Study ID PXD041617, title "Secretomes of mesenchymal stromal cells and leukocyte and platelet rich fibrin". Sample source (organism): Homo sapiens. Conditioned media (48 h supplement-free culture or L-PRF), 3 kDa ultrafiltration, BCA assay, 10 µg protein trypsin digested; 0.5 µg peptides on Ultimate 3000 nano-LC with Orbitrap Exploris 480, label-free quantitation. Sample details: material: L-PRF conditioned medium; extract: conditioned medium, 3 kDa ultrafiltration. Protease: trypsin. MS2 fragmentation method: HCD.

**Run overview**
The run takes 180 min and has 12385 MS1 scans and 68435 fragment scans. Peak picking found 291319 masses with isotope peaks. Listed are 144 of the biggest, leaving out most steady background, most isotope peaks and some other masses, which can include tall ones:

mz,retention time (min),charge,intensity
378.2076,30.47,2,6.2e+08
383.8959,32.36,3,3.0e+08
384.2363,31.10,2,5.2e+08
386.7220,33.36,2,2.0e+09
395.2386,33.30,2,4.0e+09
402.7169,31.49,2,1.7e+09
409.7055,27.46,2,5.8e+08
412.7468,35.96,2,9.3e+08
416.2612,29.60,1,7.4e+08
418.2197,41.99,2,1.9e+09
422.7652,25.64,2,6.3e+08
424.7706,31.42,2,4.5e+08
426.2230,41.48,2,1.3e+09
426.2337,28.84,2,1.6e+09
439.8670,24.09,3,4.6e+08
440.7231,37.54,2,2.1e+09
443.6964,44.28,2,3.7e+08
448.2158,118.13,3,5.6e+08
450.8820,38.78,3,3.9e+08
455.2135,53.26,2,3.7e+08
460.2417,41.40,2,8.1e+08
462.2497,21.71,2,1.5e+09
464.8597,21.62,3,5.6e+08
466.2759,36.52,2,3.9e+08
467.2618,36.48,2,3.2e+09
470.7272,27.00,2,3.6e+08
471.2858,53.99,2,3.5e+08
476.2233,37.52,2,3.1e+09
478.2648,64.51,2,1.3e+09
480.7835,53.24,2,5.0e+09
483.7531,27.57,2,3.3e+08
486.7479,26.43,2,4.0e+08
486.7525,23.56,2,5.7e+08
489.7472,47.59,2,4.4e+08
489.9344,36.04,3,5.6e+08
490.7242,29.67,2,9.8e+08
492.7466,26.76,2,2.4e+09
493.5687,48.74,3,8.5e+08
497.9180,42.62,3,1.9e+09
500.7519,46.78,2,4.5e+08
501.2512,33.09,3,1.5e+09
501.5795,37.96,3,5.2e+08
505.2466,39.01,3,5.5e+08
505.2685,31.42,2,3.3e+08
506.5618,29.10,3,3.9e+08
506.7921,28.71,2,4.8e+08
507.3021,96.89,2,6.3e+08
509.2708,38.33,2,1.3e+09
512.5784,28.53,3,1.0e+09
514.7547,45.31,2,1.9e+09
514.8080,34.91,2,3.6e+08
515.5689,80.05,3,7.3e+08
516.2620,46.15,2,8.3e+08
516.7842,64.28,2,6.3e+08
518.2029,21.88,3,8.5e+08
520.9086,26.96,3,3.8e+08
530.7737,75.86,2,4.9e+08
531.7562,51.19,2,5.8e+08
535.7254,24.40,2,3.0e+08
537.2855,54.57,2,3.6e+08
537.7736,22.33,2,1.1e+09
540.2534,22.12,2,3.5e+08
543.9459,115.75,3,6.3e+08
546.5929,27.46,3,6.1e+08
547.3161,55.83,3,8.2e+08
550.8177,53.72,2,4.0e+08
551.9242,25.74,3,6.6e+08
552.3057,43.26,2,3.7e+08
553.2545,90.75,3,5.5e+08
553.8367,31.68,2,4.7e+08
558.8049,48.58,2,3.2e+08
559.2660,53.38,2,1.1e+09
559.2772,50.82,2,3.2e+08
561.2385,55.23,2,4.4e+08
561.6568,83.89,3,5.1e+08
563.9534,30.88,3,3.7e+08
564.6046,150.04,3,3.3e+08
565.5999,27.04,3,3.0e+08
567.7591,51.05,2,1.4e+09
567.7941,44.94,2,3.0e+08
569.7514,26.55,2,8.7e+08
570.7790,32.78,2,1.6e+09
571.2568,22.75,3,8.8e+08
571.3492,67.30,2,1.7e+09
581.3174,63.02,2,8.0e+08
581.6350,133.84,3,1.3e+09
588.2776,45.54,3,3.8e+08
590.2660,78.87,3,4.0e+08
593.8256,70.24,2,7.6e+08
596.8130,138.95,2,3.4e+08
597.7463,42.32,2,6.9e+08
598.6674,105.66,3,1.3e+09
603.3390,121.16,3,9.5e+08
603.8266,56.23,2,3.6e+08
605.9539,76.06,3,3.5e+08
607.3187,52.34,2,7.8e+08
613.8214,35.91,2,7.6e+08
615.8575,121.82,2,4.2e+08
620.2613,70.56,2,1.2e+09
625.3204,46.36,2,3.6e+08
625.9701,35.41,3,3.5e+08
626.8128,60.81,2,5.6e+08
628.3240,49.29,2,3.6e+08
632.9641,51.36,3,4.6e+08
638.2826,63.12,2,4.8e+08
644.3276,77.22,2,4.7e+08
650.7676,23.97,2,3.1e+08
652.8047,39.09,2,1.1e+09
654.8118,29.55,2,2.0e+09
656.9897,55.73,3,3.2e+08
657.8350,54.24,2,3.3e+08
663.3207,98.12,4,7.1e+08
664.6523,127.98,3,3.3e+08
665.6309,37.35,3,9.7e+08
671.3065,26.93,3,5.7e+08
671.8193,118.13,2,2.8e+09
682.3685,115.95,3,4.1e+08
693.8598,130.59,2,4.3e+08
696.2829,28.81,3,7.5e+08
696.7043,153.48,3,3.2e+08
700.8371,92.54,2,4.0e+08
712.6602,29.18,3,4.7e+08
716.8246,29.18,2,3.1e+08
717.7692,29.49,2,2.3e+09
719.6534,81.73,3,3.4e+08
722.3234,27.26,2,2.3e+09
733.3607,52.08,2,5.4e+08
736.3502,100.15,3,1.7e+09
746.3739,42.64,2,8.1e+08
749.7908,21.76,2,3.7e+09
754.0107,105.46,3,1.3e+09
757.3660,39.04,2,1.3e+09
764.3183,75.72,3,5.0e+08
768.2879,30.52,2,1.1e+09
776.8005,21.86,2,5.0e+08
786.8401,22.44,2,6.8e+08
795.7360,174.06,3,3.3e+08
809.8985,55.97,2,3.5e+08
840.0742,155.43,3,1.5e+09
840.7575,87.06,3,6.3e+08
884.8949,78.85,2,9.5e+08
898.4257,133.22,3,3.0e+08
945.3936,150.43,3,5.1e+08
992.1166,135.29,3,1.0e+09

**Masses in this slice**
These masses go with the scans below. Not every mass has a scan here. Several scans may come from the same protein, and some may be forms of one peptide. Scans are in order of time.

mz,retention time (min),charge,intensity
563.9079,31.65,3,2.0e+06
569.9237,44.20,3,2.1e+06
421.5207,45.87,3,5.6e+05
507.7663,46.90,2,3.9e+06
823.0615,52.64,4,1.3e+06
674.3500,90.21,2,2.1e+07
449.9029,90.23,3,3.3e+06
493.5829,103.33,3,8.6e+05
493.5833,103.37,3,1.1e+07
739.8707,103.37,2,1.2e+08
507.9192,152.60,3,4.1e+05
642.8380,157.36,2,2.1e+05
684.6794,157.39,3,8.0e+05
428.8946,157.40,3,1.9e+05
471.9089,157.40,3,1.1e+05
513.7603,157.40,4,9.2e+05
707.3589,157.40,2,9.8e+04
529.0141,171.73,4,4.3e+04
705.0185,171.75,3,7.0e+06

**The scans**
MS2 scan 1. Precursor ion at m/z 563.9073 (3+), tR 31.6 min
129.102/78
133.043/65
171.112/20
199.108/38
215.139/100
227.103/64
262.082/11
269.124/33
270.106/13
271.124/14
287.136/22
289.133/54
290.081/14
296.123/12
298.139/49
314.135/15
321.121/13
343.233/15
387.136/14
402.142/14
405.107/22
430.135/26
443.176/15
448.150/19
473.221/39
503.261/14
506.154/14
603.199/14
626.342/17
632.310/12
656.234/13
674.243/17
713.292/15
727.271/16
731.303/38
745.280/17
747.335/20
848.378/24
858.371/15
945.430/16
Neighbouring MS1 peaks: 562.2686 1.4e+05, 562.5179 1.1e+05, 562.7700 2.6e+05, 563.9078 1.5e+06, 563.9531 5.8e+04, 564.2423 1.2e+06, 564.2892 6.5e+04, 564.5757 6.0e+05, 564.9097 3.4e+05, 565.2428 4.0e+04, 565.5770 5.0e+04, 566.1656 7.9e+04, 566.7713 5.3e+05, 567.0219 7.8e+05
Fragment annotation: y2 = 215.139, y3 = 343.233, y4 = 503.261, y5 = 632.310, y6 = 747.335, y7 = 848.378, y8 = 945.430, y8 2+ = 473.221, b4 = 448.150, b6 = 674.243, b7 = 745.280, b3-H2O = 270.106, b4-H2O = 430.135, b6-H2O = 656.234, b7-H2O = 727.271, PTD-H2O internal = 296.123, PEA internal = 298.139, PTD internal = 314.135, DEC(cam) internal = 405.107, PTDE internal = 443.176, TDEC(cam) internal = 506.154, PTDEC(cam)K internal = 731.303, immonium C(cam) = 133.043
Rank 1: EGTC(cam)PEAPTDEC(cam)KPV
Match confidence: 0.99

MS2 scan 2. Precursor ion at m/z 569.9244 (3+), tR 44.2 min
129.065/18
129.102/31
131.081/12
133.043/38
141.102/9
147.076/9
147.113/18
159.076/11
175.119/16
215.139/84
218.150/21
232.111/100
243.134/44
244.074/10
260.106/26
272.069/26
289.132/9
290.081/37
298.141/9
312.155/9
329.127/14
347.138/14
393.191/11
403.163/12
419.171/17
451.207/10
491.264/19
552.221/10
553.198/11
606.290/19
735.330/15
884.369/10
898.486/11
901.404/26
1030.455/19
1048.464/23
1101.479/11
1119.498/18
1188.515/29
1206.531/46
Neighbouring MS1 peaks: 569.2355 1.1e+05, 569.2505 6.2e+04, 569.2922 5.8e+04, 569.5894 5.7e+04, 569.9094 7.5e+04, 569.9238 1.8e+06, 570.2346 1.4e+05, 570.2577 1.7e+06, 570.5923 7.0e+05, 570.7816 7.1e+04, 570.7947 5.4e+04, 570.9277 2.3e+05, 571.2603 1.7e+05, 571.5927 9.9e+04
Fragment annotation: y1 = 147.113, y2 = 218.150, y4 = 491.264, y5 = 606.290, y6 = 735.330, y9 = 1048.464, y10 = 1119.498, y11 = 1206.531, b2 = 243.134, b3 = 403.163, y1-H2O = 129.102, y8-H2O = 901.404, y8-H2O 2+ = 451.207, y9-H2O = 1030.455, y10-H2O = 1101.479, y11-H2O = 1188.515, a2 = 215.139, SA-CO internal = 131.081, SA internal = 159.076, C(cam)V-CO internal = 232.111, C(cam)V internal = 260.106, EC(cam)-H2O internal = 272.069, EC(cam) internal = 290.081, C(cam)VS-H2O internal = 329.127, C(cam)VS internal = 347.138, immonium C(cam) = 133.043
Rank 1: IEC(cam)VSAET(-h2o)TEDC(cam)IAK
Match confidence: 0.40
Next best: IEC(cam)VSAETT(-h2o)EDC(cam)IAK 0.40; IEC(cam)VSAE(-h2o)TTEDC(cam)IAK 0.05
Too few site-determining ions to place the modification firmly.

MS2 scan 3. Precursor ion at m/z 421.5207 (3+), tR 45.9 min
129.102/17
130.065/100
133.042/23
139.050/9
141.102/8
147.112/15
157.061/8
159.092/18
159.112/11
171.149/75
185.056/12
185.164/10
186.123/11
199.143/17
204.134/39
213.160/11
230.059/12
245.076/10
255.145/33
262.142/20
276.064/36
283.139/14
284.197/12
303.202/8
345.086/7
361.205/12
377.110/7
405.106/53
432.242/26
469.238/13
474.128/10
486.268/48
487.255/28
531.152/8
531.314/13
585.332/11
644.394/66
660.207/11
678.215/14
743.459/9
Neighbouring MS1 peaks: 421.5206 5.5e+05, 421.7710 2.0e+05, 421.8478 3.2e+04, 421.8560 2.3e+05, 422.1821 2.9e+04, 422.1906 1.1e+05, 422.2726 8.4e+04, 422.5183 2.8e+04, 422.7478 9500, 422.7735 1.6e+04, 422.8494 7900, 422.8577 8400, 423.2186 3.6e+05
Fragment annotation: y1 = 147.112, y2 = 204.134, y3 = 303.202, y5 = 486.268, y6 = 585.332, b2 = 276.064, b3 = 405.106, b5 = 678.215, y1-H2O = 129.102, y2-H2O = 186.123, y5-NH3 = 469.238, b5-H2O = 660.207, a1 = 133.042, a3 = 377.110, VNS(-h2o) internal = 283.139, immonium W = 159.092
Rank 1: C(cam)DEWSVNS(-h2o)VGK
Match confidence: 0.85

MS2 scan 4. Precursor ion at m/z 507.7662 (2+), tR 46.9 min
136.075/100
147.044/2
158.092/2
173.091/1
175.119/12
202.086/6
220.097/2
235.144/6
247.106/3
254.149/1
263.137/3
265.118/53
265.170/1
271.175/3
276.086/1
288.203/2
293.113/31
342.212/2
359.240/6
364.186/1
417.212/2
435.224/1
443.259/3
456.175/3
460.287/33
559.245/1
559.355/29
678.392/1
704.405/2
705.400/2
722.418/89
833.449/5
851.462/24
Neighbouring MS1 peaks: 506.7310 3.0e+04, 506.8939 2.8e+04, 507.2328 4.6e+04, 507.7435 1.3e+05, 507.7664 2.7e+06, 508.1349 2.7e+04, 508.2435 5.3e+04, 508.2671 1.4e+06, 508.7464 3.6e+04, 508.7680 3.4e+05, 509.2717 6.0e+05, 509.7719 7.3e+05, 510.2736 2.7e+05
Fragment annotation: y1 = 175.119, y2 = 288.203, y3 = 359.240, y4 = 460.287, y5 = 559.355, y6 = 722.418, y7 = 851.462, b2 = 293.113, b3 = 456.175, y1-NH3 = 158.092, y2-NH3 = 271.175, y3-NH3 = 342.212, y4-NH3 = 443.259, y6-H2O = 704.405, y7-H2O = 833.449, a2 = 265.118, TA internal = 173.091, YV-CO internal = 235.144, YV internal = 263.137, YVT internal = 364.186, YVTA internal = 435.224, immonium Y = 136.075
Rank 1: YEYVTAIR
Match confidence: 0.99

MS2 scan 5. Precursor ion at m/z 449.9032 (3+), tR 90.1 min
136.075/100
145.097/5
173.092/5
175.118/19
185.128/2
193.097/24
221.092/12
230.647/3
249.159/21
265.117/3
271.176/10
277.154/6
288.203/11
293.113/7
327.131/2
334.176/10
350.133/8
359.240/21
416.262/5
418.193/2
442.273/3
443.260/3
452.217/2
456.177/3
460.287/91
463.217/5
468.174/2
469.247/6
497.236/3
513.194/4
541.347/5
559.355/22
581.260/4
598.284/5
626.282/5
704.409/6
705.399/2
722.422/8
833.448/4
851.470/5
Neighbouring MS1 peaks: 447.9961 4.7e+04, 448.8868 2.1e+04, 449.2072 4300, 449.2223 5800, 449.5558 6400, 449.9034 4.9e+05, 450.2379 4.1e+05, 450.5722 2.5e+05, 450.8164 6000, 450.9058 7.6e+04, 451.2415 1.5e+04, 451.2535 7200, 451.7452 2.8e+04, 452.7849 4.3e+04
Against scan 4, the neutral mass is about 333.17 Da heavier. The peaks in common include that scan's y1, y2, y3, y4, y5 and y6. Moved by the same mass: that scan's b2 to 626.282 (b5 here).
Fragment annotation: y1 = 175.118, y2 = 288.203, y3 = 359.240, y4 = 460.287, y4 2+ = 230.647, y5 = 559.355, y6 = 722.422, b2 = 277.154, b3 = 334.176, b4 = 497.236, b5 = 626.282, y2-NH3 = 271.176, y4-H2O = 442.273, y4-NH3 = 443.260, y5-H2O = 541.347, y6-H2O = 704.409, y6-NH3 = 705.399, y7-H2O = 833.448, a2 = 249.159, a4 = 469.247, a5 = 598.284, TA-CO internal = 145.097, TA internal = 173.092, AI internal = 185.128, GY-CO internal = 193.097, GY internal = 221.092, YE-CO internal = 265.117, YE internal = 293.113, GYE internal = 350.133, YEY internal = 456.177, LGYE internal = 463.217, GYEY internal = 513.194, immonium Y = 136.075
Rank 1: YLGYEYVTAIR
Match confidence: 0.99

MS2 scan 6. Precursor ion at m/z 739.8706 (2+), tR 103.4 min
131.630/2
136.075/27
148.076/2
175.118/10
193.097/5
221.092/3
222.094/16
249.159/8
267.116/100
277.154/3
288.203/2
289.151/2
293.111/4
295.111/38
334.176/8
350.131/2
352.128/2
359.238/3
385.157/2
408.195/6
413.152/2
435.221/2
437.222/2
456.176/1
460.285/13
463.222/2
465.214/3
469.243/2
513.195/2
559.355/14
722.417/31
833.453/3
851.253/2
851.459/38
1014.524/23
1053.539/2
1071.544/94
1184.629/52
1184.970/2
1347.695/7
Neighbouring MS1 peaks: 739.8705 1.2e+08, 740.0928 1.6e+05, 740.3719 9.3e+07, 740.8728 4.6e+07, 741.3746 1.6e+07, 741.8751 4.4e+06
Against scan 5, this peptide measures about 131.04 Da heavier. Recurring here: that scan's y1, y2, y3, y4, y5 and y6. Moved by the same mass: scan 5's b2 to 408.195 (b3 here), b3 to 465.214 (b4 here).
Fragment annotation: y1 = 175.118, y2 = 288.203, y3 = 359.238, y4 = 460.285, y5 = 559.355, y6 = 722.417, y7 = 851.459, y8 = 1014.524, y9 = 1071.544, y10 = 1184.629, y11 = 1347.695, b2 = 295.111, b3 = 408.195, b4 = 465.214, y7-H2O = 833.453, y9-H2O = 1053.539, a2 = 267.116, a4 = 437.222, GY-CO internal = 193.097, GY internal = 221.092, YL-CO internal = 249.159, YL internal = 277.154, YE internal = 293.111, YLG internal = 334.176, GYE internal = 350.131, YVTA internal = 435.221, YEY internal = 456.176, GYEY internal = 513.195, immonium Y = 136.075
Rank 1: MYLGYEYVTAIR
Match confidence: 0.99

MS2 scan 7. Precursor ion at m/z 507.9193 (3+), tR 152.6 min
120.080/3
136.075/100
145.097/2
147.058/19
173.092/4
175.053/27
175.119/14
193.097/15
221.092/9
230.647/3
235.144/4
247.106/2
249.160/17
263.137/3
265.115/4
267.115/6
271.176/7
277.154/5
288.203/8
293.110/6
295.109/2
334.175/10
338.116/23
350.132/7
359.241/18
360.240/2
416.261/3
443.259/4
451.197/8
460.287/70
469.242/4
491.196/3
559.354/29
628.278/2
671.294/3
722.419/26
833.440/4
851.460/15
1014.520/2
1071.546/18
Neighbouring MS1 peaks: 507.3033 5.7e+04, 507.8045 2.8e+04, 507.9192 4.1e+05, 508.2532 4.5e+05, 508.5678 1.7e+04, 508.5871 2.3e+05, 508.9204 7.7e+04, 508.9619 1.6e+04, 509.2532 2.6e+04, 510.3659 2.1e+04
Relative to scan 6, the neutral mass is about 43.01 Da heavier. The peaks in common include scan 6's y2, y3, y4, y5, y6, y7, y8 and y9. Shifted by that mass: scan 6's b2 to 338.116, b3 to 451.197.
Fragment annotation: y1 = 175.119, y2 = 288.203, y3 = 359.241, y4 = 460.287, y4 2+ = 230.647, y5 = 559.354, y6 = 722.419, y7 = 851.460, y8 = 1014.520, y9 = 1071.546, b1 = 175.053, b2 = 338.116, b3 = 451.197, y2-NH3 = 271.176, y4-NH3 = 443.259, a1 = 147.058, TA-CO internal = 145.097, TA internal = 173.092, GY-CO internal = 193.097, GY internal = 221.092, YV-CO internal = 235.144, YL-CO internal = 249.160, YV internal = 263.137, YL internal = 277.154, YLG internal = 334.175, GYE internal = 350.132, immonium Y = 136.075
Rank 1: (carb)-MYLGYEYVTAIR
Match confidence: 0.90

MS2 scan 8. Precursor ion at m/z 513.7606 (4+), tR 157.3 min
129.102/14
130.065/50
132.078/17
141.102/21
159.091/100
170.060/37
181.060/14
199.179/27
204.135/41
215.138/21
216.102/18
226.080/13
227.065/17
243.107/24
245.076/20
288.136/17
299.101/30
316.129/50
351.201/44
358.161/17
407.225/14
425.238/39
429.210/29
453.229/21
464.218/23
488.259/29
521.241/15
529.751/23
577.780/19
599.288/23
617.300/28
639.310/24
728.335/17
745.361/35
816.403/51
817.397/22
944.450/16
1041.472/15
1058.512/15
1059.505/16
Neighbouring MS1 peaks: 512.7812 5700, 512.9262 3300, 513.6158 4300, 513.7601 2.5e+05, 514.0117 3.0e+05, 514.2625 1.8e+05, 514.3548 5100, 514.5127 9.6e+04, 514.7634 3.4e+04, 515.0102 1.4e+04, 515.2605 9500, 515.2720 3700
Fragment annotation: none
Rank 1: no peptide assigned

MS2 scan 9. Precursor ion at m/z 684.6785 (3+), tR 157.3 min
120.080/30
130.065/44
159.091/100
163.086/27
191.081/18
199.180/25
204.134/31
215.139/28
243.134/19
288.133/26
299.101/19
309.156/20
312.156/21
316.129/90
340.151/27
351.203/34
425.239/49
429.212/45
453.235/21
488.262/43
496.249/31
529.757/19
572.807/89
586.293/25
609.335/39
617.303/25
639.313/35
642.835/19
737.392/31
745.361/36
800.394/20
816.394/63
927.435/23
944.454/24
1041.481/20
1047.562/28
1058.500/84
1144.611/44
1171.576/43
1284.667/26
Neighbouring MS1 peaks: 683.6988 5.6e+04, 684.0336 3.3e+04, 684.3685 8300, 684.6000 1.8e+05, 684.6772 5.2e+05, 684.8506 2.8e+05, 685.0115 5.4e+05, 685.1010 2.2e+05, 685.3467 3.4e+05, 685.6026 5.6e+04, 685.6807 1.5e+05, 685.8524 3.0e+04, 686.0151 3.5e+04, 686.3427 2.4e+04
Fragment annotation: y2 = 204.134, y3 = 351.203, y4 = 488.262, y5 = 617.303, y5 2+ = 309.156, y6 = 745.361, y7 = 816.394, y8 = 944.454, y9 = 1058.500, y9 2+ = 529.757, y10 = 1171.576, y10 2+ = 586.293, y11 = 1284.667, y11 2+ = 642.835, y13 2+ = 800.394, b3 = 340.151, b4 = 453.235, b5 = 639.313, y8-NH3 = 927.435, y9-NH3 = 1041.481, a3 = 312.156, a4 = 425.239, EL-CO internal = 215.139, EL internal = 243.134, WE-CO internal = 288.133, WE internal = 316.129, IWE internal = 429.212, immonium F = 120.080, immonium W = 159.091
Rank 1: (pyro)-EDLIWELLNQAQEHFGK
Match confidence: 0.70

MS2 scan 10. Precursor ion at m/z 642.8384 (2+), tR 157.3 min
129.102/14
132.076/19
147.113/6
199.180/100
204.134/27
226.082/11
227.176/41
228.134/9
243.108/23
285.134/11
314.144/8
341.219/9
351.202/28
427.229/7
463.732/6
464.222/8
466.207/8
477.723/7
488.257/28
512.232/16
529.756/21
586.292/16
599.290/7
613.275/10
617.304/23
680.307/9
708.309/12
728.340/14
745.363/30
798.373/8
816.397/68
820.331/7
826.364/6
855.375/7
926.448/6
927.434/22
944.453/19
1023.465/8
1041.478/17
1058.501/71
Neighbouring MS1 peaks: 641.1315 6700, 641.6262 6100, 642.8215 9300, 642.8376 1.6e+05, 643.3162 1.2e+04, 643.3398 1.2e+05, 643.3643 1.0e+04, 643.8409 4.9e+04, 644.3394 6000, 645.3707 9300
Fragment annotation: y1 = 147.113, y2 = 204.134, y3 = 351.202, y4 = 488.257, y5 = 617.304, y6 = 745.363, y7 = 816.397, y8 = 944.453, y9 = 1058.501, y9 2+ = 529.756, y10 2+ = 586.292, b2 = 227.176, b3 = 341.219, y1-H2O = 129.102, y5-H2O = 599.290, y6-NH3 = 728.340, y8-H2O = 926.448, y8-NH3 = 927.434, y8-H2O 2+ = 463.732, y8-NH3 2+ = 464.222, y9-NH3 = 1041.478, a2 = 199.180, LN internal = 228.134, NQ internal = 243.108, HF internal = 285.134, NQA internal = 314.144, LNQA internal = 427.229, AQEH internal = 466.207
Rank 1: LLNQAQEHFGK
Match confidence: 0.99

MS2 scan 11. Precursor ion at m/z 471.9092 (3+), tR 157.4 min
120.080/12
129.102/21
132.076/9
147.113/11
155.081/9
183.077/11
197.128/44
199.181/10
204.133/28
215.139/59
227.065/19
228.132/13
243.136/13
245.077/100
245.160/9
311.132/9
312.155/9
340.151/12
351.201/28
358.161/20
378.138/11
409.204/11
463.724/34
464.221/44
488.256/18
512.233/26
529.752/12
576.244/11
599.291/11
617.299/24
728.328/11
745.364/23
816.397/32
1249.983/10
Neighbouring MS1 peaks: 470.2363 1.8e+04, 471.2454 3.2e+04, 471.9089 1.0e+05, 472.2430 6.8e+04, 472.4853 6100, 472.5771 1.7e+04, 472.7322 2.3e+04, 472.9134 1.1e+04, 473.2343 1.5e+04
Compared with scan 10, this peptide measures about 129.04 Da heavier. Recurring here: that scan's y1, y2, y3, y4, y5, y6, y7 and y9 2+.
Fragment annotation: y1 = 147.113, y2 = 204.133, y3 = 351.201, y4 = 488.256, y5 = 617.299, y6 = 745.364, y7 = 816.397, y9 2+ = 529.752, b2 = 243.136, y1-H2O = 129.102, y5-H2O = 599.291, y6-NH3 = 728.328, y8-H2O 2+ = 463.724, y8-NH3 2+ = 464.221, a2 = 215.139, LN internal = 228.132, immonium F = 120.080
Rank 1: ELLNQAQEHFGK
Match confidence: 0.99

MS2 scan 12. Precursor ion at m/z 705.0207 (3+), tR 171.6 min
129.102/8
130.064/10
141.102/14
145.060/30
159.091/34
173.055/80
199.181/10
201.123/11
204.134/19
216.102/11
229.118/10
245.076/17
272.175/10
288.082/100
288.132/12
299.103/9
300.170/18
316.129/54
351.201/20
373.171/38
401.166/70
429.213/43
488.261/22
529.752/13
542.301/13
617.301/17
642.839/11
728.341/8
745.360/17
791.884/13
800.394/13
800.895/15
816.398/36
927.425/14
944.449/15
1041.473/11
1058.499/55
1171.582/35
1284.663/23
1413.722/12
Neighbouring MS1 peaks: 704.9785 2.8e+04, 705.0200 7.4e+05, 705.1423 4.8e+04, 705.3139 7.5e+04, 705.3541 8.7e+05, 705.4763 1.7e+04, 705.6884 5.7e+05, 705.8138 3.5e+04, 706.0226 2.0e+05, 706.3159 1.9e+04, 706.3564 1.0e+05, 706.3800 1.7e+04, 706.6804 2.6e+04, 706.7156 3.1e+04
Relative to scan 11, the neutral mass is about 699.33 Da heavier. Shared peaks include scan 11's y2, y3, y4, y5, y6, y7 and y9 2+.
Fragment annotation: y2 = 204.134, y3 = 351.201, y4 = 488.261, y5 = 617.301, y6 = 745.360, y7 = 816.398, y8 = 944.449, y9 = 1058.499, y9 2+ = 529.752, y10 = 1171.582, y11 = 1284.663, y11 2+ = 642.839, y12 = 1413.722, y13 2+ = 800.394, b1 = 173.055, b2 = 288.082, b3 = 401.166, y1-H2O = 129.102, y6-NH3 = 728.341, y8-NH3 = 927.425, y9-NH3 = 1041.473, y13-NH3 2+ = 791.884, a1 = 145.060, a3 = 373.171, DL-CO internal = 201.123, DL internal = 229.118, IW-CO internal = 272.175, WE-CO internal = 288.132, IW internal = 300.170, WE internal = 316.129, IWE internal = 429.213, immonium W = 159.091, y13 2+ isotope = 800.895
Rank 1: (carb)-EDLIWELLNQAQEHFGK
Match confidence: 0.90

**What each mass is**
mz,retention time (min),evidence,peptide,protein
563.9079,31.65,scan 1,EGTC(cam)PEAPTDEC(cam)KPV,TF
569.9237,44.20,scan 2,IEC(cam)VSAET(-h2o)TEDC(cam)IAK (site uncertain),TF
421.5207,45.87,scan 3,C(cam)DEWSVNS(-h2o)VGK,TF
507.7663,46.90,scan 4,YEYVTAIR,TF
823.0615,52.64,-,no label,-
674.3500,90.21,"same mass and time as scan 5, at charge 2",YLGYEYVTAIR,TF
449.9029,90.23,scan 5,YLGYEYVTAIR,TF
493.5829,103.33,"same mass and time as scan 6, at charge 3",MYLGYEYVTAIR,TF
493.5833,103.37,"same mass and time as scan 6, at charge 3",MYLGYEYVTAIR,TF
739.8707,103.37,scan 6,MYLGYEYVTAIR,TF
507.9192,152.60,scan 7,(carb)-MYLGYEYVTAIR,TF
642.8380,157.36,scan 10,LLNQAQEHFGK,TF
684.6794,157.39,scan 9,(pyro)-EDLIWELLNQAQEHFGK (uncertain),"TF, if the peptide is right"
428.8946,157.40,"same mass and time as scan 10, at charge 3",LLNQAQEHFGK,TF
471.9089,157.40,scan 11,ELLNQAQEHFGK,TF
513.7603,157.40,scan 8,no label,-
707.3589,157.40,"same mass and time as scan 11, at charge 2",ELLNQAQEHFGK,TF
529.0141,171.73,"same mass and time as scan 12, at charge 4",(carb)-EDLIWELLNQAQEHFGK,TF
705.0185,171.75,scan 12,(carb)-EDLIWELLNQAQEHFGK,TF

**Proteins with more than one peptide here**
- Scans 1, 2, 3, 4, 5, 6, 7, 10, 11 and 12: 9 peptides of Serotransferrin (TF, P02787). These scans cover residues 279-295, 332-343, 347-361 and 374-399 of its 698 residues. Scan 9 may belong here too.